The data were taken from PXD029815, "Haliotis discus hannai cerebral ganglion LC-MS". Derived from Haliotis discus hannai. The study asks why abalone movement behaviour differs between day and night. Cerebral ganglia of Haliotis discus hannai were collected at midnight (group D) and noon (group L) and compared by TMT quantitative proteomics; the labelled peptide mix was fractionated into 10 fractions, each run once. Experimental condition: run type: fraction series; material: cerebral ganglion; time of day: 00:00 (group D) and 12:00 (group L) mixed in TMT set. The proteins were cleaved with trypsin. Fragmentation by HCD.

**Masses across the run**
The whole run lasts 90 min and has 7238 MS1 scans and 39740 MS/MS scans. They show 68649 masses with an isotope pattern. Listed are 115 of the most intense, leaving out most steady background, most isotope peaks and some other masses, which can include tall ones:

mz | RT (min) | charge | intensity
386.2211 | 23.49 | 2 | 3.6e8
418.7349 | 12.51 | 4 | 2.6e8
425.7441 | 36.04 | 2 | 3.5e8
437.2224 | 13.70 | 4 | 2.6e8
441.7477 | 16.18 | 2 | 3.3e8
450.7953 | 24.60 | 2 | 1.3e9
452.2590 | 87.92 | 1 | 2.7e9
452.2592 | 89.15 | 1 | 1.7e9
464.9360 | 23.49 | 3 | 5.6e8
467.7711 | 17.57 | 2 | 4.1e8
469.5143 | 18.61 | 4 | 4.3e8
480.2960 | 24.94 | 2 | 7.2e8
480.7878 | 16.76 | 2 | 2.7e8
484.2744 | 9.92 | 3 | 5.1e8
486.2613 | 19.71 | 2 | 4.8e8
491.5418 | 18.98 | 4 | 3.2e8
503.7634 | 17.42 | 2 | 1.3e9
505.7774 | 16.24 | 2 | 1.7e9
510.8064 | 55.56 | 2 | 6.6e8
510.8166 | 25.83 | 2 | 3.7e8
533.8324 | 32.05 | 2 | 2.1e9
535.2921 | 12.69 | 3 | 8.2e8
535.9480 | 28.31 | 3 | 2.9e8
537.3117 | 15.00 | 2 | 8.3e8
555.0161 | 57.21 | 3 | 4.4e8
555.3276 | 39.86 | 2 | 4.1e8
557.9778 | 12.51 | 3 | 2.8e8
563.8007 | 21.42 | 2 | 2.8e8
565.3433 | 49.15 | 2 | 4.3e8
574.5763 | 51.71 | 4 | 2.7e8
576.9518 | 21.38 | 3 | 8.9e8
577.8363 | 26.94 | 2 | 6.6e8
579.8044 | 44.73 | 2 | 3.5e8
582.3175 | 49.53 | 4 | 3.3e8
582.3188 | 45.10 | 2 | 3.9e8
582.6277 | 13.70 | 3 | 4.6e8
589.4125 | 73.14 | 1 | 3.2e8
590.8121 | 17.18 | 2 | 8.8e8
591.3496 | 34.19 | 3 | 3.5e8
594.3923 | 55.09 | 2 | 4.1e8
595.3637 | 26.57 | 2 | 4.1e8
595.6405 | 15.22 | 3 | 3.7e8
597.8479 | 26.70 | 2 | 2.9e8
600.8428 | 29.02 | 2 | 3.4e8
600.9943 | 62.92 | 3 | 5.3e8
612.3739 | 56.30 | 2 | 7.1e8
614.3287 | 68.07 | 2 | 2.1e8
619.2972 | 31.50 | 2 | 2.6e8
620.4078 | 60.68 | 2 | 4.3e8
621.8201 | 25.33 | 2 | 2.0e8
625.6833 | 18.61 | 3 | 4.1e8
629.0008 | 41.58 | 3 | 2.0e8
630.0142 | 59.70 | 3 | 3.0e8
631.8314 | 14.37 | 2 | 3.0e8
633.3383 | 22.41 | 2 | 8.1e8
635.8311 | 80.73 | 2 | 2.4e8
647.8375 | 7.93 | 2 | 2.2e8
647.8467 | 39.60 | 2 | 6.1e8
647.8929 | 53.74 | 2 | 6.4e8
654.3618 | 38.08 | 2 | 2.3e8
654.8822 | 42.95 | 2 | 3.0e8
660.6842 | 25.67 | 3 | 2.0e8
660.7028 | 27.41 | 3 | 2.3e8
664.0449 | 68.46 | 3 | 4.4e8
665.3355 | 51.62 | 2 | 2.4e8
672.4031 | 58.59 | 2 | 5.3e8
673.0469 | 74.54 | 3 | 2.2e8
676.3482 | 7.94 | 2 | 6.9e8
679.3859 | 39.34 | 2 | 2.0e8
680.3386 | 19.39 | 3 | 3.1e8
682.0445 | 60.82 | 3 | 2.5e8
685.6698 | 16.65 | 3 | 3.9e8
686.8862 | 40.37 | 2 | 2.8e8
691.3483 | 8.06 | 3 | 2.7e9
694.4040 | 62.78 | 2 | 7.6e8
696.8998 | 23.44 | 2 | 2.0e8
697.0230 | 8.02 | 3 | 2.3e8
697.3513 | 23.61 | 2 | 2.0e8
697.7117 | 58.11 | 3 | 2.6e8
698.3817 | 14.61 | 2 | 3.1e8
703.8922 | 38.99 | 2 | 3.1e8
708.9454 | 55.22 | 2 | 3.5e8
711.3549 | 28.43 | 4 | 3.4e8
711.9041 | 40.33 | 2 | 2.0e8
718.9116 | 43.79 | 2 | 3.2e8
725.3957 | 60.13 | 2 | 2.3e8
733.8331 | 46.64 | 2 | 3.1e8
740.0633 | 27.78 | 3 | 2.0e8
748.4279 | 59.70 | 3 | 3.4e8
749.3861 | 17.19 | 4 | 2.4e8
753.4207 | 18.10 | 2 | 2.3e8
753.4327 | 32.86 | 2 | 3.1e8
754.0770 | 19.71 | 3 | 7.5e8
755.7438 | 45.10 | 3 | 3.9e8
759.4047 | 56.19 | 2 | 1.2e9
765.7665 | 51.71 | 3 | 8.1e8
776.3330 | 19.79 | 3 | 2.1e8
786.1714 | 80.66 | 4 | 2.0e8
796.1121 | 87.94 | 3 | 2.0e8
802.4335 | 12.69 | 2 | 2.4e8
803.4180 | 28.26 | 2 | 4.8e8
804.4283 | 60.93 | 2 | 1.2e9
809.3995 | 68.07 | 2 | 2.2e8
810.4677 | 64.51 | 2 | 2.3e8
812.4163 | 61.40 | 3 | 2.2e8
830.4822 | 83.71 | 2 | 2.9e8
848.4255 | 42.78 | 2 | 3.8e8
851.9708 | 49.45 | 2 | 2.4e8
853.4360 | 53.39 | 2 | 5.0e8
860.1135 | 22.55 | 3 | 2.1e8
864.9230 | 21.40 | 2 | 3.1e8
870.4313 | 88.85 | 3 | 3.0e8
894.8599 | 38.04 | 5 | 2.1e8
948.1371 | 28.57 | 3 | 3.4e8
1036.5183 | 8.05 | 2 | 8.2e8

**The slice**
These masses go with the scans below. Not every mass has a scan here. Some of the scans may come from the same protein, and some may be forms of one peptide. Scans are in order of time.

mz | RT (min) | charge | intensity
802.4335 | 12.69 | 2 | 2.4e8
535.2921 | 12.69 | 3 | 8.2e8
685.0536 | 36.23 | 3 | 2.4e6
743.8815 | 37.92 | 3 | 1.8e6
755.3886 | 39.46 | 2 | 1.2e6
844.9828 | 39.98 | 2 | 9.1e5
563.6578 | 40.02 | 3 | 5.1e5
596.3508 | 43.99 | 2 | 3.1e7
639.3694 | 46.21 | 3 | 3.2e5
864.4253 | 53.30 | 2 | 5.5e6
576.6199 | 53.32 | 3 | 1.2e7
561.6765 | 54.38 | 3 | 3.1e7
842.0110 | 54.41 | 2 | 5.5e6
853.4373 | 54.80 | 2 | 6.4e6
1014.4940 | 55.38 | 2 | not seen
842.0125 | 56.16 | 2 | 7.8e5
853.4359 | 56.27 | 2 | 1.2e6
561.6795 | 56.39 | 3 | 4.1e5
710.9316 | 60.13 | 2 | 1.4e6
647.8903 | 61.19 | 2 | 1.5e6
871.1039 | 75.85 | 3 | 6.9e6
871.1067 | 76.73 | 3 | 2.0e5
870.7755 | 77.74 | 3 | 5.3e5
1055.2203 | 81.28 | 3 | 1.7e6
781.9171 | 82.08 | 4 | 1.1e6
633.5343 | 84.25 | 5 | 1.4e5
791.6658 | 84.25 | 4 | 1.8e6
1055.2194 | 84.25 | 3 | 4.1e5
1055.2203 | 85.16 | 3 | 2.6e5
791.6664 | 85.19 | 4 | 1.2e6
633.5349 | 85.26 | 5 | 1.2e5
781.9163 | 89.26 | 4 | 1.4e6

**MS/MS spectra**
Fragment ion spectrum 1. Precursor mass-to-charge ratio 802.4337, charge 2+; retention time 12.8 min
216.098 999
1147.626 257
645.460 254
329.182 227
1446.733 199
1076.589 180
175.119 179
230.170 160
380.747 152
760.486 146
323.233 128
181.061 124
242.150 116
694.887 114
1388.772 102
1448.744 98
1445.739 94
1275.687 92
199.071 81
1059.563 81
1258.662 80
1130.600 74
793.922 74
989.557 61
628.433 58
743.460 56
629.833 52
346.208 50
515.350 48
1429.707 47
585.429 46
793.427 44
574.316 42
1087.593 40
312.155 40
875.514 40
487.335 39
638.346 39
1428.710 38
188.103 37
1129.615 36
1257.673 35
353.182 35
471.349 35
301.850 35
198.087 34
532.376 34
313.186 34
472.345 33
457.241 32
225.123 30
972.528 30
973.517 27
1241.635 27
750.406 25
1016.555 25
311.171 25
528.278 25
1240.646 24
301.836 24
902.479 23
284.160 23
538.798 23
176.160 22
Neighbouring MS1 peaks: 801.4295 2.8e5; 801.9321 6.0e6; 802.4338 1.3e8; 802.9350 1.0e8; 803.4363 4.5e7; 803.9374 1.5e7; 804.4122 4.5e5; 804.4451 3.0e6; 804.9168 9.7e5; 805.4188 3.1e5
Proposed peptide: SQLQASNDDLK[TMT6plex]R [99%]
Peak assignments: 216.098 b(2), 1147.626 y(8), 645.460 y(3), 329.182 b(3), 1076.589 y(7), 175.119 y(1), 230.170 intact tag, 760.486 y(4), 242.150 int. QL, 694.887 y(10)++, 1388.772 y(10), 1275.687 y(9), 199.071 b(2)-NH3, 1059.563 y(7)-NH3, 1258.662 y(9)-NH3, 1130.600 y(8)-NH3, 793.922 parent-NH3++, 989.557 y(6), 628.433 y(3)-NH3, 743.460 y(4)-NH3, 629.833 y(9)-NH3++, 515.350 y(2)-NH3, 793.427 parent-H2O++, 574.316 y(8)++, 312.155 b(3)-NH3, 875.514 y(5), 638.346 y(9)++, 188.103 a(2), 1129.615 y(8)-H2O, 1257.673 y(9)-H2O, 471.349 int. LK[TMT6plex], 198.087 b(2)-H2O, 532.376 y(2), 313.186 int. LQA, 457.241 b(4), 972.528 y(6)-NH3, 750.406 y(11)-NH3++, 311.171 b(3)-H2O, 528.278 b(5), 538.798 y(7)++

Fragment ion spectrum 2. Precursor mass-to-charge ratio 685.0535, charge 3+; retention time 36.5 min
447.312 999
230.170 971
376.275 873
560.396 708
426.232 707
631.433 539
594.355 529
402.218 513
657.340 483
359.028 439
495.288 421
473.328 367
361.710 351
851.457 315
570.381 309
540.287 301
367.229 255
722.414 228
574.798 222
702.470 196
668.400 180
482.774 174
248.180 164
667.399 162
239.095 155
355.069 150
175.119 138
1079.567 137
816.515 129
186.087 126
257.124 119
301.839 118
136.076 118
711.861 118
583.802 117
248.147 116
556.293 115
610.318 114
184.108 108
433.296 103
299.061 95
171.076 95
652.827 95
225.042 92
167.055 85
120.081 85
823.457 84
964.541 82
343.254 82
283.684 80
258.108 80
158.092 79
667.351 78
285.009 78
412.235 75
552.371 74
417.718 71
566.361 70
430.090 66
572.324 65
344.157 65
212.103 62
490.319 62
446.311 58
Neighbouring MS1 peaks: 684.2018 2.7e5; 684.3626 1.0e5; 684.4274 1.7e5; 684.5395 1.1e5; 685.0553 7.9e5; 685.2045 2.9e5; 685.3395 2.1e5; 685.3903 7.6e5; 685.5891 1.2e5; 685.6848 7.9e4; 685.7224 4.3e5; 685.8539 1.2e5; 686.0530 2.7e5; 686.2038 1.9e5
Proposed peptide: [TMT6plex]-HQVQELDSANAALAK[TMT6plex] [99%]
Peak assignments: 447.312 y(2), 230.170 intact tag, 376.275 y(1), 560.396 y(3), 426.232 b(5)++, 631.433 y(4), 594.355 b(3), 495.288 b(2), 361.710 b(4)++, 851.457 b(5), 540.287 b(7)++, 367.229 b(1), 722.414 b(4), 574.798 b(8)-H2O++, 702.470 y(5), 482.774 b(6)++, 1079.567 b(7), 816.515 y(6), 186.087 int. AN, 257.124 int. ANA, 711.861 b(11)++, 583.802 b(8)++, 248.147 b(2)++, 610.318 b(9)-H2O++, 823.457 a(5), 964.541 b(6), 258.108 int. QE, 158.092 int. AN-CO, 417.718 b(5)-NH3++, 566.361 a(3), 344.157 int. SANA

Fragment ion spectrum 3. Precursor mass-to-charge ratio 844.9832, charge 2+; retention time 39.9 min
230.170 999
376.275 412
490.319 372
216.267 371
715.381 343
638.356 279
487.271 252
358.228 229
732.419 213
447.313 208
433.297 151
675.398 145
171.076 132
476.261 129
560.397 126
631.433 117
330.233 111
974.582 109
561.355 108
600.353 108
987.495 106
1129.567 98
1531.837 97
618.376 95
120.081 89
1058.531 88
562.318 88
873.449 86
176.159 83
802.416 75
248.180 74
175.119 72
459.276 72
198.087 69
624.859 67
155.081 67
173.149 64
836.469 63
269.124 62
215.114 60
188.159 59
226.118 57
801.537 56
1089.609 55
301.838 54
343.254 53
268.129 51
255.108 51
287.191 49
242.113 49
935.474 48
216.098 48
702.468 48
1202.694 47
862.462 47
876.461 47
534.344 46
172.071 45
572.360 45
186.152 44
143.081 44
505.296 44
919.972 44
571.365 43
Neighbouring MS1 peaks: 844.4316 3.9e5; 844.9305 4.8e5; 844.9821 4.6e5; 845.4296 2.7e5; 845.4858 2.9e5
Against scan 2, this peptide measures about 364.19 Da lighter. Recurring here: that scan's y(1), y(2), y(3), y(4) and y(5). Moved by the same mass: scan 2's b(4) to 358.228 (b(1) here), b(5) to 487.271 (b(2) here), b(6) to 600.353 (b(3) here), b(7) to 715.381 (b(4) here).
Proposed peptide: [TMT6plex]-QELDSANAALAK[TMT6plex] [99%]
Peak assignments: 230.170 intact tag, 376.275 y(1), 715.381 b(4), 487.271 b(2), 358.228 b(1), 447.313 y(2), 560.397 y(3), 631.433 y(4), 330.233 a(1), 974.582 y(8), 600.353 b(3), 987.495 b(7), 1129.567 b(9), 1058.531 b(8), 873.449 b(6), 802.416 b(5), 459.276 a(2), 836.469 parent-NH3++, 1089.609 y(9), 702.468 y(5), 1202.694 y(10), 572.360 a(3)

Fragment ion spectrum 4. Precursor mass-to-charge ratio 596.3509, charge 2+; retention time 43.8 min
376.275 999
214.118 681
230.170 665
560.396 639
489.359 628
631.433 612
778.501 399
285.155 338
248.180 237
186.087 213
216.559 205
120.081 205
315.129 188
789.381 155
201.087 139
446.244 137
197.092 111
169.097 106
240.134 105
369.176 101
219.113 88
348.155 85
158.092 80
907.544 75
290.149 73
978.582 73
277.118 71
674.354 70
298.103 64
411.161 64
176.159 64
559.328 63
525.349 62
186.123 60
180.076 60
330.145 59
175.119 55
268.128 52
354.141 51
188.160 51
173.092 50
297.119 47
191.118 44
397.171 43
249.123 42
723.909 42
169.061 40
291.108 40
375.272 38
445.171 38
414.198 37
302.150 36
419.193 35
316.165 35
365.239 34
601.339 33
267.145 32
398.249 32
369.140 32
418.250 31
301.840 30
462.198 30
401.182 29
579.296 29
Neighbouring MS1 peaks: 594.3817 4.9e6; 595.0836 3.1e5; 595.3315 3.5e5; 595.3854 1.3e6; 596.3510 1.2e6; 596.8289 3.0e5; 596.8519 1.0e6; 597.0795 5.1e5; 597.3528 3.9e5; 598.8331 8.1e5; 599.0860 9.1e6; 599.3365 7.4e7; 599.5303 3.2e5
Proposed peptide: VNAEFAALK[TMT6plex] [99%]
Peak assignments: 376.275 y(1), 214.118 b(2), 230.170 intact tag, 560.396 y(3), 489.359 y(2), 631.433 y(4), 778.501 y(5), 285.155 b(3), 186.087 int. NA, 120.081 imm(F), 315.129 int. NAE, 201.087 int. AE, 197.092 b(2)-NH3, 219.113 int. FA, 348.155 int. AEF, 158.092 int. NA-CO, 907.544 y(6), 290.149 int. FAA, 978.582 y(7), 277.118 int. EF, 186.123 a(2), 330.145 int. AEF-H2O, 268.128 b(3)-NH3, 173.092 int. AE-CO, 297.119 int. NAE-H2O, 191.118 int. FA-CO, 397.171 b(4)-NH3, 249.123 int. EF-CO, 414.198 b(4), 419.193 int. AEFA, 267.145 b(3)-H2O, 462.198 int. NAEF

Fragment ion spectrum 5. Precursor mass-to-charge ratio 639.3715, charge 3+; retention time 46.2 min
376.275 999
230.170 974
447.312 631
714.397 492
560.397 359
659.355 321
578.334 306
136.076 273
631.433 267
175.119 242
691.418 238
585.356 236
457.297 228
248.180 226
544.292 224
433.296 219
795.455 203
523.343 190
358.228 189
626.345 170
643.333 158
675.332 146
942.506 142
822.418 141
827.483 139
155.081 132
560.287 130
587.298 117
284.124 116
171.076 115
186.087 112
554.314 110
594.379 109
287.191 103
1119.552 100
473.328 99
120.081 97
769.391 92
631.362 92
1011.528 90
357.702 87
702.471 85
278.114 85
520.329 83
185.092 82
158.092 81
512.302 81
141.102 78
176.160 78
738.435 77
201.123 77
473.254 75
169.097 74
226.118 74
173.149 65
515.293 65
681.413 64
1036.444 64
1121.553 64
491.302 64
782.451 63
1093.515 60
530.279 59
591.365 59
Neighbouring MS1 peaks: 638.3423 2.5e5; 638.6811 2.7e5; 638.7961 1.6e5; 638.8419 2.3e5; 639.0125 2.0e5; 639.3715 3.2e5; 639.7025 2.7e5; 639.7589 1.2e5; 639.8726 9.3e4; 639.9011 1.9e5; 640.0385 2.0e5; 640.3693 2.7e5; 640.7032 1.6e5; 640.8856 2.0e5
Against scan 2, the neutral mass is about 137.05 Da lighter. Recurring here: scan 2's y(1), y(2), y(3), y(4) and y(5). Shifted by that mass: scan 2's b(4) to 585.356 (b(3) here), b(5) to 714.397 (b(4) here), b(6) to 827.483 (b(5) here), b(7) to 942.506 (b(6) here).
Proposed peptide: [TMT6plex]-QVQELDSANAALAK[TMT6plex] [90%]
Peak assignments: 376.275 y(1), 230.170 intact tag, 447.312 y(2), 714.397 b(4), 560.397 y(3), 631.433 y(4), 585.356 b(3), 457.297 b(2), 358.228 b(1), 942.506 b(6), 827.483 b(5), 1011.528 b(7)-H2O, 702.471 y(5)

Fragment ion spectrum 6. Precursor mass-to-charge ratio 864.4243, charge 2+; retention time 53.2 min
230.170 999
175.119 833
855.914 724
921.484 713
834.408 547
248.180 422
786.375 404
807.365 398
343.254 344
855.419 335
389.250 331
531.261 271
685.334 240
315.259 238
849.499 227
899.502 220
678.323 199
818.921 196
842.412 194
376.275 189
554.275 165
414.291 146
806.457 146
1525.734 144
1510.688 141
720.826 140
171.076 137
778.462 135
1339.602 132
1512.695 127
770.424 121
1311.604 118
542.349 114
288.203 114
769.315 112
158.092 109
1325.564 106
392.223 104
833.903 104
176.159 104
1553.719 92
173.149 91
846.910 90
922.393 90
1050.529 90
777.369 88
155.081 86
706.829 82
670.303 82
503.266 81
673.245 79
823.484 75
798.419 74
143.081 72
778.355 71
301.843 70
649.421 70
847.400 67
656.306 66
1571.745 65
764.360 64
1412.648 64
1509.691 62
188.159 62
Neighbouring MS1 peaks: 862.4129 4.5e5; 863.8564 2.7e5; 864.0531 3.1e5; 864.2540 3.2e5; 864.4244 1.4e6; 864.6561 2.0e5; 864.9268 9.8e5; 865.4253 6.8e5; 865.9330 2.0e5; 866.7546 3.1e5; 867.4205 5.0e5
Proposed peptide: [TMT6plex]-IAQLEDEC[Carbamidomethyl]ETLR with a sodium ion in place of a proton (+21.982 Da) (unlocalised) [90%]
Peak assignments: 230.170 intact tag, 175.119 y(1), 855.914 parent-NH3++, 921.484 b(6), 807.365 y(6), 343.254 b(1), 855.419 parent-H2O++, 389.250 y(3), 315.259 a(1), 678.323 y(5), 414.291 b(2), 806.457 b(5), 1525.734 a(11), 778.462 a(5), 1339.602 b(9), 1311.604 a(9), 542.349 b(3), 288.203 y(2), 158.092 y(1)-NH3, 1553.719 b(11), 922.393 y(7), 1050.529 b(7)

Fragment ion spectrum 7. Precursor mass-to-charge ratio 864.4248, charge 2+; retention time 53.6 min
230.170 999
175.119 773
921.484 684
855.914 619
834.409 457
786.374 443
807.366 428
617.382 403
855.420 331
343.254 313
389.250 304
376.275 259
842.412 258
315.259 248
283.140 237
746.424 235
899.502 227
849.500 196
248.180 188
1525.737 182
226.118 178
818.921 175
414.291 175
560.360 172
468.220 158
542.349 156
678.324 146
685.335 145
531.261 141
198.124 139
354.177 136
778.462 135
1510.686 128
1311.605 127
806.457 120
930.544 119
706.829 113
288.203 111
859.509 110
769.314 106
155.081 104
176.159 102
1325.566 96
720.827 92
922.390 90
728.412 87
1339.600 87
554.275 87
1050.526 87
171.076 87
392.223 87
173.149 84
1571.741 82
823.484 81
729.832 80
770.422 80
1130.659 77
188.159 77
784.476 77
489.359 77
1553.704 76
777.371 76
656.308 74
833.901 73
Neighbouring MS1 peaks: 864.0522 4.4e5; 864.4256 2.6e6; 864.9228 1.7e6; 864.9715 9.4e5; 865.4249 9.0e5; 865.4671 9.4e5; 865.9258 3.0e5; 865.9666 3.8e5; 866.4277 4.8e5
The same precursor as scan 6 and at about the same time. The peaks in common include scan 6's b(7), b(9), y(1), y(2), y(3), y(5), y(6) and y(7).
Proposed peptide: [TMT6plex]-IAQLEDEC[Carbamidomethyl]ETLR and a sodium ion in place of a proton (+21.982 Da), position not fixed by the fragments [90%]
Peak assignments: 230.170 intact tag, 175.119 y(1), 921.484 b(6), 855.914 parent-NH3++, 807.366 y(6), 855.420 parent-H2O++, 343.254 b(1), 389.250 y(3), 315.259 a(1), 414.291 b(2), 542.349 b(3), 678.324 y(5), 778.462 a(5), 1311.605 a(9), 806.457 b(5), 288.203 y(2), 922.390 y(7), 1339.600 b(9), 1050.526 b(7)

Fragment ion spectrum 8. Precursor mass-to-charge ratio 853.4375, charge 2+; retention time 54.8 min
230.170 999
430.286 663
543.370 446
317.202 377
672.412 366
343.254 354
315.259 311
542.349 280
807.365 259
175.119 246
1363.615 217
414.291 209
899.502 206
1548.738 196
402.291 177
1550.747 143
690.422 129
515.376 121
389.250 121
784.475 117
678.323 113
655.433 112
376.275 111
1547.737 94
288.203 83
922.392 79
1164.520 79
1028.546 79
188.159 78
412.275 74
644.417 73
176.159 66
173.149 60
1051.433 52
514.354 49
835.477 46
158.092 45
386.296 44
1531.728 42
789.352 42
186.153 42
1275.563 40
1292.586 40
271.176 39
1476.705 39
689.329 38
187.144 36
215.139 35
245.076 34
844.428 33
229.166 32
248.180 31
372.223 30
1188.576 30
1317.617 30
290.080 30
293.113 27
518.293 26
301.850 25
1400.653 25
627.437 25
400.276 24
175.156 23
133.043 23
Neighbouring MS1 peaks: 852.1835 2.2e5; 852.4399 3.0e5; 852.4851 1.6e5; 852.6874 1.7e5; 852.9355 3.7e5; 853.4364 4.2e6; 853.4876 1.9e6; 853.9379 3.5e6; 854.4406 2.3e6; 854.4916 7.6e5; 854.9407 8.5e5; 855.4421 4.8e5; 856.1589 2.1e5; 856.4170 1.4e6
Against scan 6, this peptide measures about 21.97 Da lighter. Recurring here: that scan's b(2), b(3), y(1), y(2), y(3), y(5), y(6) and y(7). Moved by the same mass: that scan's b(5) to 784.475, b(6) to 899.502, b(7) to 1028.546, b(9) to 1317.617.
Proposed peptide: [TMT6plex]-IAQLEDEC[Carbamidomethyl]ETLR [99%]
Peak assignments: 230.170 intact tag, 343.254 b(1), 315.259 a(1), 542.349 b(3), 807.365 y(6), 175.119 y(1), 1363.615 y(11), 414.291 b(2), 899.502 b(6), 389.250 y(3), 784.475 b(5), 678.323 y(5), 655.433 b(4), 288.203 y(2), 922.392 y(7), 1164.520 y(9), 1028.546 b(7), 1051.433 y(8), 514.354 a(3), 158.092 y(1)-NH3, 386.296 a(2), 789.352 y(6)-H2O, 1292.586 y(10), 271.176 y(2)-NH3, 187.144 int. TL-CO, 215.139 int. TL, 245.076 int. ED, 844.428 parent-H2O++, 372.223 y(3)-NH3, 1188.576 b(8), 1317.617 b(9), 290.080 int. EC[Carbamidomethyl], 518.293 y(4), 1400.653 b(10)-H2O, 627.437 a(4), 133.043 imm(C(cam))

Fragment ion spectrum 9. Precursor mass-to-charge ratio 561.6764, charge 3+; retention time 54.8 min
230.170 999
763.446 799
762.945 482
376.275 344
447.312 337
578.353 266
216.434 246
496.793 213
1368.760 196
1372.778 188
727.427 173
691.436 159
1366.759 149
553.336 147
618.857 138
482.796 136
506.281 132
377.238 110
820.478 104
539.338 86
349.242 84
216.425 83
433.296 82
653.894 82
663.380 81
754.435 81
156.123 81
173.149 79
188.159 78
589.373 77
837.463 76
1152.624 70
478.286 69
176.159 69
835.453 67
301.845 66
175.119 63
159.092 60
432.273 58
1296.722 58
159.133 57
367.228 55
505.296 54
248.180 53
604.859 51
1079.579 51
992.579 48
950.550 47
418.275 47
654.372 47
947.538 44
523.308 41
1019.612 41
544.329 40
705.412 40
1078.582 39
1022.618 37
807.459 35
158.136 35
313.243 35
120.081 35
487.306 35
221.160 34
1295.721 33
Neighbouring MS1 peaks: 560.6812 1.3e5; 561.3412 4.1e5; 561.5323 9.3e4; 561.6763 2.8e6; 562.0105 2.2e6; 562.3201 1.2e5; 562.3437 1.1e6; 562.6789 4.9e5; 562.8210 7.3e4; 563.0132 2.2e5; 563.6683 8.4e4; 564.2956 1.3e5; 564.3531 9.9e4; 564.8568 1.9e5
Proposed peptide: [TMT6plex]-FEK[TMT6plex]ELMAK[TMT6plex] [99%]
Peak assignments: 230.170 intact tag, 376.275 y(1), 447.312 y(2), 578.353 y(3), 496.793 b(4)++, 691.436 y(4), 553.336 b(5)++, 618.857 b(6)++, 506.281 b(2), 377.238 b(1), 820.478 y(5), 349.242 a(1), 653.894 y(7)++, 589.373 y(6)++, 478.286 a(2), 432.273 b(3)++, 992.579 b(4), 654.372 b(7)++, 544.329 b(5)-H2O++, 120.081 imm(F)

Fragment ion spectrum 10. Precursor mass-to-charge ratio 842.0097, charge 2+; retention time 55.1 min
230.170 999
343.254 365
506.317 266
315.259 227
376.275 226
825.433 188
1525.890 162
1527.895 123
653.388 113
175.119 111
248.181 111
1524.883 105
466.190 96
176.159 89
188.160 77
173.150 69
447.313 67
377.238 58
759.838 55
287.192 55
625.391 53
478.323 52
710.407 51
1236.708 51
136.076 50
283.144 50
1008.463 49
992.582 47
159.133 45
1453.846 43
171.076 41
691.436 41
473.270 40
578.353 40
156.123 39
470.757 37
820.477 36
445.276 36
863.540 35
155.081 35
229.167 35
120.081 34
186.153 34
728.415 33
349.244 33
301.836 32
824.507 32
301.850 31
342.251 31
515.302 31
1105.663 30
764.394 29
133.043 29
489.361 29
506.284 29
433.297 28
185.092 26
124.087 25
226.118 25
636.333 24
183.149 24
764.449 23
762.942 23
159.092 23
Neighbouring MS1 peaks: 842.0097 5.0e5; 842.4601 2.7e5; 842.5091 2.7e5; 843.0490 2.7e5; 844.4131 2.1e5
The same neutral mass as scan 9, in a different charge state and at about the same time. The peaks in common include scan 9's b(1), b(2), b(4), y(1), y(2), y(3), y(4) and y(5).
Proposed peptide: [TMT6plex]-FEK[TMT6plex]ELMAK[TMT6plex] [90%]
Peak assignments: 230.170 intact tag, 376.275 y(1), 447.313 y(2), 377.238 b(1), 1236.708 b(6), 992.582 b(4), 691.436 y(4), 578.353 y(3), 820.477 y(5), 863.540 b(3), 120.081 imm(F), 349.244 a(1), 1105.663 b(5), 506.284 b(2)

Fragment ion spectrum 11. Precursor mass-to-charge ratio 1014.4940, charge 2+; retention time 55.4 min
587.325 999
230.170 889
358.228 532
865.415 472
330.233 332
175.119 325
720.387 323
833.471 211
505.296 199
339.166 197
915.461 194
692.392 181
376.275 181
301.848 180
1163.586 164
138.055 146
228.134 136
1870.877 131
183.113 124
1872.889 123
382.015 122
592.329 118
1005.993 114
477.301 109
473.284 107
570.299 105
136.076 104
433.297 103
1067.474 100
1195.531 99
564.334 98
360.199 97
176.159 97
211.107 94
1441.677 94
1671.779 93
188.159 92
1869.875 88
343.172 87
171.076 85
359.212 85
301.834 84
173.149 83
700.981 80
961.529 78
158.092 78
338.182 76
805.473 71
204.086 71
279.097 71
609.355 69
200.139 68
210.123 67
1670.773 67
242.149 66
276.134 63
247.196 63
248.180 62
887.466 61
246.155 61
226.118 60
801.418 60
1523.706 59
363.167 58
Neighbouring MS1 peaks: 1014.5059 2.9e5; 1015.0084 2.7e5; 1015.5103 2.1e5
Proposed peptide: [TMT6plex]-QFSQLQSDYDNLNAR [90%]
Peak assignments: 587.325 y(5), 230.170 intact tag, 358.228 b(1), 865.415 y(7), 330.233 a(1), 175.119 y(1), 720.387 b(4), 833.471 b(5), 505.296 b(2), 692.392 a(4), 1163.586 b(8), 228.134 int. NL, 592.329 b(3), 1005.993 parent-NH3++, 477.301 a(2), 473.284 y(4), 570.299 y(5)-NH3, 136.076 imm(Y), 1067.474 y(9), 1195.531 y(10), 564.334 a(3), 360.199 y(3), 1441.677 b(10), 1671.779 y(14) isotope, 343.172 y(3)-NH3, 961.529 b(6), 158.092 y(1)-NH3, 805.473 a(5), 279.097 int. DY, 200.139 int. NL-CO, 1670.773 y(14), 242.149 int. QL, 246.155 y(2), 1523.706 y(13), 363.167 int. FSQ

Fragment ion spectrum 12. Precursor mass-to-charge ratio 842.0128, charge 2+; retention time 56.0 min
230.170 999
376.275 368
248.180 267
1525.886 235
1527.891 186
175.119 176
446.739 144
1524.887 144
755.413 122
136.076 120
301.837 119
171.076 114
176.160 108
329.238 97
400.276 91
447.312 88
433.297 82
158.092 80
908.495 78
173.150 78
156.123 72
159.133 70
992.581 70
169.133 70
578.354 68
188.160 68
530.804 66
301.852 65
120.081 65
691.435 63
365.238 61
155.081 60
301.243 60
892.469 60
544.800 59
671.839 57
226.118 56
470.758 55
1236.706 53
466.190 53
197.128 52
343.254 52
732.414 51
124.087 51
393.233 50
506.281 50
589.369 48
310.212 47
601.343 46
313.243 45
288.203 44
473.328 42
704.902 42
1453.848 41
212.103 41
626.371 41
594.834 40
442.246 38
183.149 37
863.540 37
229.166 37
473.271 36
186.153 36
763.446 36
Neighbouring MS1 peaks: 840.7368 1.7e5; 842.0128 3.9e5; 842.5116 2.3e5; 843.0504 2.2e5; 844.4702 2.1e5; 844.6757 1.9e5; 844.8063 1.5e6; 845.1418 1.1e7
The same neutral mass as scan 9, in a different charge state. Shared peaks include scan 9's b(2), b(4), y(1), y(2), y(3), y(4) and y(6)++.
Proposed peptide: [TMT6plex]-FEK[TMT6plex]ELMAK[TMT6plex] [99%]
Peak assignments: 230.170 intact tag, 376.275 y(1), 447.312 y(2), 992.581 b(4), 578.354 y(3), 120.081 imm(F), 691.435 y(4), 1236.706 b(6), 506.281 b(2), 589.369 y(6)++, 863.540 b(3)

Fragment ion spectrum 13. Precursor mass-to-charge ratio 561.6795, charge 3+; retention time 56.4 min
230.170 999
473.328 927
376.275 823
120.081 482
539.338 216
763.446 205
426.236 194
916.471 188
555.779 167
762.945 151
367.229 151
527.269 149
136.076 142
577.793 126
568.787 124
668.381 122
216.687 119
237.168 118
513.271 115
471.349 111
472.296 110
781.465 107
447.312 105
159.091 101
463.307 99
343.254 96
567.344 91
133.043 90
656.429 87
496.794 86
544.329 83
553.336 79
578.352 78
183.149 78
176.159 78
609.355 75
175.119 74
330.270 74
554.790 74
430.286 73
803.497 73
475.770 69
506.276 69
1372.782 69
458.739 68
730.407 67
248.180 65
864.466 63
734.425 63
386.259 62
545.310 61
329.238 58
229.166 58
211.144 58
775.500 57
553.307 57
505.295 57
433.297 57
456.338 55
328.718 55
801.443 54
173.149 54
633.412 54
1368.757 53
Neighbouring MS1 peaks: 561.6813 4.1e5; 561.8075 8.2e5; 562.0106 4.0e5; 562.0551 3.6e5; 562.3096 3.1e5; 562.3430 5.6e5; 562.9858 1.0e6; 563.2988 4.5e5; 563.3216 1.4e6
The same neutral mass as scan 12, in a different charge state and at about the same time. The peaks in common include that scan's b(2), y(1), y(2) and y(3).
Proposed peptide: [TMT6plex]-FEK[TMT6plex]ELMAK[TMT6plex] [90%]
Peak assignments: 230.170 intact tag, 376.275 y(1), 120.081 imm(F), 447.312 y(2), 496.794 b(4)++, 544.329 b(5)-H2O++, 553.336 b(5)++, 578.352 y(3), 430.286 y(2)-NH3, 506.276 b(2)

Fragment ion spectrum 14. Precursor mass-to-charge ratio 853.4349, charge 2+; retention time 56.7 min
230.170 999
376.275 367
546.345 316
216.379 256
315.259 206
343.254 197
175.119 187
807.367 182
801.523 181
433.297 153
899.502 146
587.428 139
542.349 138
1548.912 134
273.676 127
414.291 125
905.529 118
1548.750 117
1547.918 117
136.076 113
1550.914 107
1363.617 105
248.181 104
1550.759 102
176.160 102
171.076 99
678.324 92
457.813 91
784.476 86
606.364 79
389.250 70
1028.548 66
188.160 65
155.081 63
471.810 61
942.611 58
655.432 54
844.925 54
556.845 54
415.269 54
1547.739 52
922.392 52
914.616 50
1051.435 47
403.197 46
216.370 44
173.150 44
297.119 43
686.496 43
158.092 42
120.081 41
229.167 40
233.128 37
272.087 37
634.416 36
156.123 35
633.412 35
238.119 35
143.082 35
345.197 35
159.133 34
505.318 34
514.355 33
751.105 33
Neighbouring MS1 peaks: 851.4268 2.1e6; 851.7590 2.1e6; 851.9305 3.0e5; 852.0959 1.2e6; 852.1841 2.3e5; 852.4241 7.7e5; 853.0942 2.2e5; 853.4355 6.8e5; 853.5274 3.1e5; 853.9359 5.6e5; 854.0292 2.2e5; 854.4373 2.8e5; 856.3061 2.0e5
The same precursor as scan 8, but 2 min later. Shared peaks include scan 8's b(7), y(1), y(3), y(5), y(6), y(7), y(8) and y(11).
Proposed peptide: [TMT6plex]-IAQLEDEC[Carbamidomethyl]ETLR [99%]
Peak assignments: 230.170 intact tag, 315.259 a(1), 343.254 b(1), 175.119 y(1), 807.367 y(6), 899.502 b(6), 542.349 b(3), 414.291 b(2), 1363.617 y(11), 678.324 y(5), 784.476 b(5), 389.250 y(3), 1028.548 b(7), 655.432 b(4), 844.925 parent-NH3++, 922.392 y(7), 1051.435 y(8), 158.092 y(1)-NH3, 514.355 a(3)

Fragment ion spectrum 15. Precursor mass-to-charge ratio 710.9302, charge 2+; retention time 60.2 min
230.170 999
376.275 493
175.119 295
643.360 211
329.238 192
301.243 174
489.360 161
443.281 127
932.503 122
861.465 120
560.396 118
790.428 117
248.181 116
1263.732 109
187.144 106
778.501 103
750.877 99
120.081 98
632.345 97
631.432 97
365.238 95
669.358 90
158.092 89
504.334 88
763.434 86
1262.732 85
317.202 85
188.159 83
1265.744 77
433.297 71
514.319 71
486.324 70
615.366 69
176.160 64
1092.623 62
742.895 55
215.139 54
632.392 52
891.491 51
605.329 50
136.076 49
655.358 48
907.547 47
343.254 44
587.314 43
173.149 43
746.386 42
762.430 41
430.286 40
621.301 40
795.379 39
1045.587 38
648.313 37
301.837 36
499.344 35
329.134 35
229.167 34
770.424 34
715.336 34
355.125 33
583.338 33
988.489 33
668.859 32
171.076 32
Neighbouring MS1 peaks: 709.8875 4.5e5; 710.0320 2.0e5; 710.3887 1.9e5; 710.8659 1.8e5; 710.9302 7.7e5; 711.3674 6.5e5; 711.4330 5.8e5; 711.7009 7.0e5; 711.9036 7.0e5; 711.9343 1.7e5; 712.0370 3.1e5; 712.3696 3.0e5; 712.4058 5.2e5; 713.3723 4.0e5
Compared with scan 4, the neutral mass is about 229.16 Da heavier. The peaks in common include that scan's y(1), y(2), y(3), y(4), y(5) and y(6). Shifted by that mass: scan 4's b(2) to 443.281, b(3) to 514.319, b(4) to 643.360.
Proposed peptide: [TMT6plex]-VNAEFAALK[TMT6plex] [99%]
Peak assignments: 230.170 intact tag, 376.275 y(1), 643.360 b(4), 329.238 b(1), 301.243 a(1), 489.360 y(2), 443.281 b(2), 932.503 b(7), 861.465 b(6), 560.396 y(3), 790.428 b(5), 778.501 y(5), 120.081 imm(F), 631.432 y(4), 514.319 b(3), 486.324 a(3), 615.366 a(4), 1092.623 y(8), 907.547 y(6), 762.430 a(5), 1045.587 b(8)

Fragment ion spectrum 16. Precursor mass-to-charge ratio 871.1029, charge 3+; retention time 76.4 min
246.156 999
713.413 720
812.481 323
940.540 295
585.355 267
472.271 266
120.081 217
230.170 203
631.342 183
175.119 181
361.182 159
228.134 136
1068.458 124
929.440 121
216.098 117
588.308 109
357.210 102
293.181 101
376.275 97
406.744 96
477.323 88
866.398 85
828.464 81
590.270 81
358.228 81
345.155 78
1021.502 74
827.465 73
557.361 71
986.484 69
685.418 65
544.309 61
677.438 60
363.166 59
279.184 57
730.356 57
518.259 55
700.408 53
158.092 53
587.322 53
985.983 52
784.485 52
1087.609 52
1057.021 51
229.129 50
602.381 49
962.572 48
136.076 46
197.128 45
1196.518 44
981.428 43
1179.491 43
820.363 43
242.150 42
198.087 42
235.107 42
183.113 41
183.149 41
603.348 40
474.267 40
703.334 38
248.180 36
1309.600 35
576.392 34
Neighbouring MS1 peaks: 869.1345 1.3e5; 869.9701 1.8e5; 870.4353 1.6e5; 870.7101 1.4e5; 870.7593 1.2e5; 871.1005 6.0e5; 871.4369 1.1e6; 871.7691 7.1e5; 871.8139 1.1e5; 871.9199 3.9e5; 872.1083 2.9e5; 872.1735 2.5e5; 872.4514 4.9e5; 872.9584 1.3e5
Against scan 11, this peptide measures about 583.31 Da heavier. Recurring here: scan 11's b(1), y(1) and y(2).
Proposed peptide: [TMT6plex]-QNLQVQFSQLQSDYDNLN[Deamidated]AR [99%]
Peak assignments: 246.156 y(2), 713.413 b(4), 812.481 b(5), 940.540 b(6), 585.355 b(3), 472.271 b(2), 120.081 imm(F), 230.170 intact tag, 175.119 y(1), 361.182 y(3), 228.134 int. NL, 1068.458 y(9), 216.098 int. SQ, 588.308 y(5), 866.398 y(7), 358.228 b(1), 345.155 int. QFS-H2O, 557.361 a(3), 685.418 a(4), 363.166 int. QFS, 158.092 y(1)-NH3, 784.485 a(5), 1087.609 b(7), 229.129 y(2)-NH3, 136.076 imm(Y), 1196.518 y(10), 981.428 y(8), 1179.491 y(10)-NH3, 242.150 int. LQ, 198.087 int. SQ-H2O, 235.107 int. FS, 474.267 y(4), 703.334 y(6), 1309.600 y(11)

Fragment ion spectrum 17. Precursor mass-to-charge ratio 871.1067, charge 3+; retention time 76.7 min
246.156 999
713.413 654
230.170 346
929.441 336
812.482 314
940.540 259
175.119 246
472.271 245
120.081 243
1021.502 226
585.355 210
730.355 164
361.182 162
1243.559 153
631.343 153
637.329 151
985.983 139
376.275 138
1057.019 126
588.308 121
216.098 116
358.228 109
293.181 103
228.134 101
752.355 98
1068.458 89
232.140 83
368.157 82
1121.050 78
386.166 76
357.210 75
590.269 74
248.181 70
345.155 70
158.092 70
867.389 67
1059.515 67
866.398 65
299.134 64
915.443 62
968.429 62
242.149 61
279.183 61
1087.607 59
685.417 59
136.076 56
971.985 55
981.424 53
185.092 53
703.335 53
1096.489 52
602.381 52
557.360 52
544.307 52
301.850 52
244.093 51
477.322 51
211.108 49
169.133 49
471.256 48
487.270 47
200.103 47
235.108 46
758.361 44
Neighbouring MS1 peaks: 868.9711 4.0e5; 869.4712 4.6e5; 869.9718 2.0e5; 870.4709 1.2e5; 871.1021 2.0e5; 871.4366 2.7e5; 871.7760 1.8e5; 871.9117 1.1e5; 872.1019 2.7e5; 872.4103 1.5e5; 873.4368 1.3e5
Same precursor as scan 16 and at about the same time. Shared peaks include that scan's y(1), y(2), y(3), y(5), y(6), y(7), y(8) and y(9).
Proposed peptide: [TMT6plex]-QNLQVQFSQLQSDYDNLN[Deamidated]AR [99%]
Peak assignments: 246.156 y(2), 713.413 b(4), 230.170 intact tag, 812.482 b(5), 940.540 b(6), 175.119 y(1), 472.271 b(2), 120.081 imm(F), 585.355 b(3), 361.182 y(3), 588.308 y(5), 216.098 int. SQ, 358.228 b(1), 228.134 int. NL, 1068.458 y(9), 158.092 y(1)-NH3, 866.398 y(7), 242.149 int. LQ, 1087.607 b(7), 685.417 a(4), 136.076 imm(Y), 981.424 y(8), 703.335 y(6), 557.360 a(3), 235.108 int. FS

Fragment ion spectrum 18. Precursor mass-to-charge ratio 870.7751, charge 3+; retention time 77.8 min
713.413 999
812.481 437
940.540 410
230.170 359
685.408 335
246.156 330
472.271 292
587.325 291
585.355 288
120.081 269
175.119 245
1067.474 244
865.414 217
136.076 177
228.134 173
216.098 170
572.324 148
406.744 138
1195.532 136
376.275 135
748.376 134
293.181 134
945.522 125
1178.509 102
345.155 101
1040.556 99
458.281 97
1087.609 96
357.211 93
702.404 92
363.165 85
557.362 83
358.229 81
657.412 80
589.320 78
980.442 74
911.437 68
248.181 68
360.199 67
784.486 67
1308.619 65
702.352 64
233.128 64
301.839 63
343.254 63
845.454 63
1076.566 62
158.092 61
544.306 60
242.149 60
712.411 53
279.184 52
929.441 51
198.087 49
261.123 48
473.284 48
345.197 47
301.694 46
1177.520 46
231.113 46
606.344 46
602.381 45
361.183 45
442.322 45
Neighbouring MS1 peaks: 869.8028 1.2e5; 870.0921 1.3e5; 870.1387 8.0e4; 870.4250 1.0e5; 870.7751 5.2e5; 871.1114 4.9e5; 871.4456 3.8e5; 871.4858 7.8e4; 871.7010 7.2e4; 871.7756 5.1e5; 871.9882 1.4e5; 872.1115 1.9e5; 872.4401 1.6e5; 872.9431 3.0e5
Compared with scan 16, the neutral mass is about 0.98 Da lighter. Shared peaks include scan 16's b(2), b(3), b(4), b(5), b(6), b(7), y(1) and y(2). Moved by the same mass: scan 16's y(3) to 360.199, y(4) to 473.284, y(5) to 587.325, y(6) to 702.352, y(7) to 865.414.
Proposed peptide: [TMT6plex]-QNLQVQFSQLQSDYDNLNAR [99%]
Peak assignments: 713.413 b(4), 812.481 b(5), 940.540 b(6), 230.170 intact tag, 246.156 y(2), 472.271 b(2), 587.325 y(5), 585.355 b(3), 120.081 imm(F), 175.119 y(1), 1067.474 y(9), 865.414 y(7), 136.076 imm(Y), 228.134 int. NL, 216.098 int. SQ, 1195.532 y(10), 1178.509 y(10)-NH3, 345.155 int. QFS-H2O, 1087.609 b(7), 363.165 int. QFS, 557.362 a(3), 358.229 b(1), 980.442 y(8), 360.199 y(3), 784.486 a(5), 1308.619 y(11), 702.352 y(6), 158.092 y(1)-NH3, 242.149 int. LQ, 198.087 int. SQ-H2O, 473.284 y(4), 1177.520 y(10)-H2O

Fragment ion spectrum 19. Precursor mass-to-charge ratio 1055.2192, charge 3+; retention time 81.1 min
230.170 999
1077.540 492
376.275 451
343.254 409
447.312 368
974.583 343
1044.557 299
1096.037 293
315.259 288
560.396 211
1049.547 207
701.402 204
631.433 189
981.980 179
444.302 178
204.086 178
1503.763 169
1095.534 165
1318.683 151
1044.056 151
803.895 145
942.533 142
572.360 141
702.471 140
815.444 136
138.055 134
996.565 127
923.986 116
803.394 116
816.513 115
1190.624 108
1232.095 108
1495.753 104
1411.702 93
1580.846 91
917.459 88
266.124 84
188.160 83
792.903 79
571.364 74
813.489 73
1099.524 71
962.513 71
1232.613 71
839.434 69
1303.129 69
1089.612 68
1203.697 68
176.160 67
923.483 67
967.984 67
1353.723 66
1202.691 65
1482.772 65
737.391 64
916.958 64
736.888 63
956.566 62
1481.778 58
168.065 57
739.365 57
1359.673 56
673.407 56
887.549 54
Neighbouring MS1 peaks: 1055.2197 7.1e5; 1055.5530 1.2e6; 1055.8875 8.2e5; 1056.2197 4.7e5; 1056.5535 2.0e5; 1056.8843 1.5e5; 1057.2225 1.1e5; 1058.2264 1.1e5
Compared with scan 2, the neutral mass is about 1110.50 Da heavier. Recurring here: scan 2's y(1), y(2), y(3), y(4), y(5) and y(6). Moved by the same mass, divided by the ion's charge: that scan's b(7)++ to 1095.534 (b(16)++ here).
Proposed peptide: [TMT6plex]-LTQENFDLQHQVQELDSANAALAK[TMT6plex] + a sodium ion in place of a proton (+21.982 Da) (site open) [90%]
Peak assignments: 230.170 intact tag, 1077.540 b(7), 376.275 y(1), 343.254 b(1), 447.312 y(2), 974.583 y(8), 1044.557 y(17)++ isotope, 1096.037 b(16)++ isotope, 315.259 a(1), 560.396 y(3), 1049.547 parent-NH3+++, 701.402 b(4), 631.433 y(4), 444.302 b(2), 1095.534 b(16)++, 1318.683 b(9), 1044.056 y(17)++, 572.360 b(3), 702.471 y(5), 815.444 b(5), 923.986 y(15)++ isotope, 816.513 y(6), 1190.624 b(8), 1580.846 y(13), 266.124 int. QH, 962.513 b(6), 1089.612 y(9), 1203.697 y(10) isotope, 923.483 y(15)++, 1353.723 y(11), 1202.691 y(10), 1482.772 y(12) isotope, 956.566 y(8)-H2O, 1481.778 y(12), 673.407 a(4), 887.549 y(7)

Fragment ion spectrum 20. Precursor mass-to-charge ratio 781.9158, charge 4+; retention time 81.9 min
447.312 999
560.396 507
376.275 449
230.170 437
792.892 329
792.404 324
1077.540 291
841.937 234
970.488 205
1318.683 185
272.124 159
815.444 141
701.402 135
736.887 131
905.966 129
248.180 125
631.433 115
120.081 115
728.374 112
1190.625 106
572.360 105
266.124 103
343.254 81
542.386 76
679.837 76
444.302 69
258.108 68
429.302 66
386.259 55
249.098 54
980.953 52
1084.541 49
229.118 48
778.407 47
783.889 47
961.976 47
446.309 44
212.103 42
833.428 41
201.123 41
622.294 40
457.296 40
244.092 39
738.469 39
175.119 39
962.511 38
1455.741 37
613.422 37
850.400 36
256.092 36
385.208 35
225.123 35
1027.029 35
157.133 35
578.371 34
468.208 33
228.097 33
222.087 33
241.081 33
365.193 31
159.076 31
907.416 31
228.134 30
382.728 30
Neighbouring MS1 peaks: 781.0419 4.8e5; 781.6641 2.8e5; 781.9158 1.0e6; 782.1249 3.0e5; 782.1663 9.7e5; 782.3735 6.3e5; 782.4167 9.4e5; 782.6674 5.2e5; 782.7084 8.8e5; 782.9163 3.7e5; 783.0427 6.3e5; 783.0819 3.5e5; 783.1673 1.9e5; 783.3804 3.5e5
Against scan 19, this peptide measures about 39.00 Da lighter. Shared peaks include scan 19's b(6), b(7), b(8), b(9), y(1), y(2), y(3) and y(4).
Proposed peptide: [TMT6plex]-LTQENFDLQHQVQELDSAN[Ammonia-loss]AALAK[TMT6plex] [70%]
Peak assignments: 447.312 y(2), 560.396 y(3), 376.275 y(1), 230.170 intact tag, 792.404 b(11)++, 1077.540 b(7), 841.937 b(12)++, 970.488 b(14)++, 1318.683 b(9), 815.444 b(5), 701.402 b(4), 905.966 b(13)++, 631.433 y(4), 120.081 imm(F), 728.374 b(10)++, 1190.625 b(8), 572.360 b(3), 266.124 int. QH, 343.254 b(1), 542.386 y(3)-H2O, 444.302 b(2), 258.108 int. QE, 429.302 y(2)-H2O, 1084.541 b(16)++, 229.118 int. DL, 783.889 b(11)-NH3++, 961.976 b(14)-NH3++, 833.428 b(12)-NH3++, 201.123 int. DL-CO, 244.092 int. EN, 962.511 b(6), 1455.741 b(10), 613.422 y(4)-H2O, 256.092 int. SAN[Ammonia-loss], 1027.029 b(15)++, 365.193 int. HQV, 159.076 int. SA, 228.134 int. QV

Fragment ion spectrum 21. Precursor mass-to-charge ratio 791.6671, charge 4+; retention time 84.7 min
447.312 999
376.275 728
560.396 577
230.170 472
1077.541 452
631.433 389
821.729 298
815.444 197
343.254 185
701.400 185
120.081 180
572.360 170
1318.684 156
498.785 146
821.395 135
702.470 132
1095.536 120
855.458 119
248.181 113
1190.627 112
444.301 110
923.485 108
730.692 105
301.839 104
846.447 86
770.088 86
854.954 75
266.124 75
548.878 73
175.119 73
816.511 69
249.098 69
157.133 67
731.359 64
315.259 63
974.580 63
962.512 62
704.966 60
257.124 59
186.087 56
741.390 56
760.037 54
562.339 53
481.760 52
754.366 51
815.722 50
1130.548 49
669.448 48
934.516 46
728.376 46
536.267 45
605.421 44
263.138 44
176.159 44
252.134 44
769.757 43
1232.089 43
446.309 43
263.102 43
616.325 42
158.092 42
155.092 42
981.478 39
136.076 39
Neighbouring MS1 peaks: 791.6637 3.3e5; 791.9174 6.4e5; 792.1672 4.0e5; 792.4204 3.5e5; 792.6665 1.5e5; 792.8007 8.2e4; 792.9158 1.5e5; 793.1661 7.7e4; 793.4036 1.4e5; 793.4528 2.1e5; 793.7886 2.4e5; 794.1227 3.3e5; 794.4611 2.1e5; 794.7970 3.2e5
The same neutral mass as scan 19, in a different charge state, but 4 min later. A modification may sit on another residue here, which would move the fragments between the two sites. Recurring here: that scan's y(1), y(2), y(3), y(4), y(5), y(6), y(8) and y(15)++.
Proposed peptide: [TMT6plex]-LTQENFDLQHQVQELDSANAALAK[TMT6plex] with a sodium ion in place of a proton (+21.982 Da); the site is not settled [90%]
Peak assignments: 447.312 y(2), 376.275 y(1), 560.396 y(3), 230.170 intact tag, 1077.541 b(7), 631.433 y(4), 815.444 b(5), 343.254 b(1), 701.400 b(4), 120.081 imm(F), 572.360 b(3), 1318.684 b(9), 702.470 y(5), 1095.536 b(16)++, 855.458 y(14)++ isotope, 1190.627 b(8), 444.301 b(2), 923.485 y(15)++, 846.447 y(14)-NH3++, 854.954 y(14)++, 266.124 int. QH, 816.511 y(6), 315.259 a(1), 974.580 y(8), 962.512 b(6), 257.124 int. ANA, 186.087 int. AN, 741.390 y(12)++, 934.516 a(6), 728.376 b(10)++, 263.102 int. FD, 158.092 int. AN-CO

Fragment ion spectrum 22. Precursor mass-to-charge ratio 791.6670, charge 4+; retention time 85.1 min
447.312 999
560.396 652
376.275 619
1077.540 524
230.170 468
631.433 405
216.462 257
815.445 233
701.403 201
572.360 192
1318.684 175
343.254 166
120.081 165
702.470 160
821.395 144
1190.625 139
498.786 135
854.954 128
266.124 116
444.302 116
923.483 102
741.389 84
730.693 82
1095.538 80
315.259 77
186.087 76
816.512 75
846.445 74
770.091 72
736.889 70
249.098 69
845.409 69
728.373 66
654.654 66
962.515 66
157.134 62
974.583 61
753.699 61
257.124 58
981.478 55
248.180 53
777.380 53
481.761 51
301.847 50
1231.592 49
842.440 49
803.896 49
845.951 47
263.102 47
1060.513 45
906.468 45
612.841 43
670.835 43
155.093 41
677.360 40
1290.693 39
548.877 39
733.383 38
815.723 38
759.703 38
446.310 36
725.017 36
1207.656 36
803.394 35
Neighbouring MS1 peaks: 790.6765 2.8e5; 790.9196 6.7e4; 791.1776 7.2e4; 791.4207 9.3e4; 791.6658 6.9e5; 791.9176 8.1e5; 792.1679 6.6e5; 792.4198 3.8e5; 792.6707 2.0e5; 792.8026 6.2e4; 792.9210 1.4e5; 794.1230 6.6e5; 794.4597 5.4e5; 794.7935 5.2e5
Same precursor as scan 21 and at about the same time. The peaks in common include scan 21's y(3), y(4), y(5), y(6), y(8), y(12)++, y(14)++ and y(15)++.
Proposed peptide: [TMT6plex]-LTQENFDLQHQVQELDSANAALAK[TMT6plex] and a sodium ion in place of a proton (+21.982 Da), position not fixed by the fragments [90%]
Peak assignments: 447.312 y(2), 560.396 y(3), 376.275 y(1), 1077.540 b(7), 230.170 intact tag, 631.433 y(4), 815.445 b(5), 701.403 b(4), 572.360 b(3), 1318.684 b(9), 343.254 b(1), 120.081 imm(F), 702.470 y(5), 1190.625 b(8), 854.954 y(14)++, 266.124 int. QH, 444.302 b(2), 923.483 y(15)++, 741.389 y(12)++, 1095.538 b(16)++, 315.259 a(1), 186.087 int. AN, 816.512 y(6), 846.445 y(14)-NH3++, 728.373 b(10)++, 962.515 b(6), 974.583 y(8), 257.124 int. ANA, 1231.592 b(19)++, 845.951 y(14)-H2O++, 263.102 int. FD, 1060.513 b(7)-NH3, 612.841 y(10)++, 677.360 y(11)++, 1290.693 a(9), 1207.656 y(10)-NH3

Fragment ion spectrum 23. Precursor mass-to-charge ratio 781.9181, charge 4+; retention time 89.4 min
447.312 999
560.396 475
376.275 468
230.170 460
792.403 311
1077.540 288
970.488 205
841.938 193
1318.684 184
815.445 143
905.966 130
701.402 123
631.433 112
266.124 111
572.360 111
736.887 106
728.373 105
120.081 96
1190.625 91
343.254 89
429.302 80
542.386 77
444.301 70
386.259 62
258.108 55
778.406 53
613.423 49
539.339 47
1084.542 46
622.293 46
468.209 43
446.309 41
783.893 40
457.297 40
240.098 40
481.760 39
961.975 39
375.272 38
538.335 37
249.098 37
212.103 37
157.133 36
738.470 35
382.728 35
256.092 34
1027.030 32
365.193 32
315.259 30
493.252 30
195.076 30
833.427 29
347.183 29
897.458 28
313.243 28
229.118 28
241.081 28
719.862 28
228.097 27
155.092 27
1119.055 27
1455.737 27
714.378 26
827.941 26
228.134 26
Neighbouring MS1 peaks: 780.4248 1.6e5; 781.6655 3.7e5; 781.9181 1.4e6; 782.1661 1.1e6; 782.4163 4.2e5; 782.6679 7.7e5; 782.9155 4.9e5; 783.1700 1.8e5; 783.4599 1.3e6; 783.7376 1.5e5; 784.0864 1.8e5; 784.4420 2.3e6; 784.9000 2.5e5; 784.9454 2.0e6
Proposed peptide: [TMT6plex]-LTQENFDLQHQVQELDSAN[Ammonia-loss]AALAK[TMT6plex] [35%]
Peak assignments: 447.312 y(2), 560.396 y(3), 376.275 y(1), 230.170 intact tag, 792.403 b(11)++, 1077.540 b(7), 970.488 b(14)++, 841.938 b(12)++, 1318.684 b(9), 815.445 b(5), 905.966 b(13)++, 701.402 b(4), 631.433 y(4), 266.124 int. QH, 572.360 b(3), 728.373 b(10)++, 120.081 imm(F), 1190.625 b(8), 343.254 b(1), 429.302 y(2)-H2O, 542.386 y(3)-H2O, 444.301 b(2), 258.108 int. QE, 613.423 y(4)-H2O, 1084.542 b(16)++, 783.893 b(11)-NH3++, 240.098 int. AN[Ammonia-loss]A, 961.975 b(14)-NH3++, 256.092 int. SAN[Ammonia-loss], 1027.030 b(15)++, 365.193 int. HQV, 315.259 a(1), 493.252 int. QHQV, 833.427 b(12)-NH3++, 897.458 b(13)-NH3++, 229.118 int. DL, 719.862 b(10)-NH3++, 1119.055 b(17)-H2O++, 1455.737 b(10), 228.134 int. QV

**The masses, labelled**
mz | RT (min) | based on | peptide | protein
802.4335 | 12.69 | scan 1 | SQLQASNDDLK[TMT6plex]R | Paramyosin (A0A286QYA2)
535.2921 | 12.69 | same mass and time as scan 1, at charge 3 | SQLQASNDDLK[TMT6plex]R | Paramyosin (A0A286QYA2)
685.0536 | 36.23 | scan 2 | [TMT6plex]-HQVQELDSANAALAK[TMT6plex] | Paramyosin (A0A286QYA2)
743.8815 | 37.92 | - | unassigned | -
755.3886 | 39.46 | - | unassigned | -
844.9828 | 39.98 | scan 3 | [TMT6plex]-QELDSANAALAK[TMT6plex] | Paramyosin (A0A286QYA2)
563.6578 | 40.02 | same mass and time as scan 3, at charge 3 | [TMT6plex]-QELDSANAALAK[TMT6plex] | Paramyosin (A0A286QYA2)
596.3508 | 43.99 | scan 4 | VNAEFAALK[TMT6plex] | Paramyosin (A0A286QYA2)
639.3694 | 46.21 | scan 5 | [TMT6plex]-QVQELDSANAALAK[TMT6plex] | Paramyosin (A0A286QYA2)
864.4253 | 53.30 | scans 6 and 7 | [TMT6plex]-IAQLEDEC[Carbamidomethyl]ETLR plus a sodium ion in place of a proton (+21.982 Da), site not determined | Paramyosin (A0A286QYA2)
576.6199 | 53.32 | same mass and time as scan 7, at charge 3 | [TMT6plex]-IAQLEDEC[Carbamidomethyl]ETLR and a sodium ion in place of a proton (+21.982 Da), position not fixed by the fragments | Paramyosin (A0A286QYA2)
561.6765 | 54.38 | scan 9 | [TMT6plex]-FEK[TMT6plex]ELMAK[TMT6plex] | Paramyosin (A0A286QYA2)
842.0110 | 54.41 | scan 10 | [TMT6plex]-FEK[TMT6plex]ELMAK[TMT6plex] | Paramyosin (A0A286QYA2)
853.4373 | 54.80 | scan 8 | [TMT6plex]-IAQLEDEC[Carbamidomethyl]ETLR | Paramyosin (A0A286QYA2)
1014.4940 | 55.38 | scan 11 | [TMT6plex]-QFSQLQSDYDNLNAR | Paramyosin (A0A286QYA2)
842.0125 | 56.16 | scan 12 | [TMT6plex]-FEK[TMT6plex]ELMAK[TMT6plex] | Paramyosin (A0A286QYA2)
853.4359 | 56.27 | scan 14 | [TMT6plex]-IAQLEDEC[Carbamidomethyl]ETLR | Paramyosin (A0A286QYA2)
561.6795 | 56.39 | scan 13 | [TMT6plex]-FEK[TMT6plex]ELMAK[TMT6plex] | Paramyosin (A0A286QYA2)
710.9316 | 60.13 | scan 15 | [TMT6plex]-VNAEFAALK[TMT6plex] | Paramyosin (A0A286QYA2)
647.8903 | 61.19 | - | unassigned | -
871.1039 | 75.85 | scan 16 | [TMT6plex]-QNLQVQFSQLQSDYDNLN[Deamidated]AR | Paramyosin (A0A286QYA2)
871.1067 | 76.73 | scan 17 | [TMT6plex]-QNLQVQFSQLQSDYDNLN[Deamidated]AR | Paramyosin (A0A286QYA2)
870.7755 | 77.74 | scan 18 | [TMT6plex]-QNLQVQFSQLQSDYDNLNAR | Paramyosin (A0A286QYA2)
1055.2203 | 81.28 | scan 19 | [TMT6plex]-LTQENFDLQHQVQELDSANAALAK[TMT6plex] with a sodium ion in place of a proton (+21.982 Da) (unlocalised) | Paramyosin (A0A286QYA2)
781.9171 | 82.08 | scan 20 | [TMT6plex]-LTQENFDLQHQVQELDSAN[Ammonia-loss]AALAK[TMT6plex] (uncertain) | Paramyosin (A0A286QYA2), if the peptide is right
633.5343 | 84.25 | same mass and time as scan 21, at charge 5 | [TMT6plex]-LTQENFDLQHQVQELDSANAALAK[TMT6plex] and a sodium ion in place of a proton (+21.982 Da), position not fixed by the fragments | Paramyosin (A0A286QYA2)
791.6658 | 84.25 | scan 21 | [TMT6plex]-LTQENFDLQHQVQELDSANAALAK[TMT6plex], carrying a sodium ion in place of a proton (+21.982 Da) at an undetermined site | Paramyosin (A0A286QYA2)
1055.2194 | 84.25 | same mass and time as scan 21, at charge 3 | [TMT6plex]-LTQENFDLQHQVQELDSANAALAK[TMT6plex], carrying a sodium ion in place of a proton (+21.982 Da) at an undetermined site | Paramyosin (A0A286QYA2)
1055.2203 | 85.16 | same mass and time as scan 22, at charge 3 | [TMT6plex]-LTQENFDLQHQVQELDSANAALAK[TMT6plex] with a sodium ion in place of a proton (+21.982 Da); the site is not settled | Paramyosin (A0A286QYA2)
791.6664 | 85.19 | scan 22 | [TMT6plex]-LTQENFDLQHQVQELDSANAALAK[TMT6plex], carrying a sodium ion in place of a proton (+21.982 Da) at an undetermined site | Paramyosin (A0A286QYA2)
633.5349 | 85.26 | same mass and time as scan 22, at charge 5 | [TMT6plex]-LTQENFDLQHQVQELDSANAALAK[TMT6plex] and a sodium ion in place of a proton (+21.982 Da), position not fixed by the fragments | Paramyosin (A0A286QYA2)
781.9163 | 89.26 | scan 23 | [TMT6plex]-LTQENFDLQHQVQELDSAN[Ammonia-loss]AALAK[TMT6plex] (only a guess) | Paramyosin (A0A286QYA2), if the peptide is right

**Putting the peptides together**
- Scans 1, 2, 3, 4, 5, 6, 7, 8, 9, 10, 11, 12, 13, 14, 15, 16, 17, 18, 19, 21 and 22: 10 peptides of Paramyosin (A0A286QYA2, Haliotis discus). These scans cover residues 202-225, 228-239, 249-268, 286-294, 297-304 and 319-330 of its 860 residues. Scans 20 and 23 may belong here too.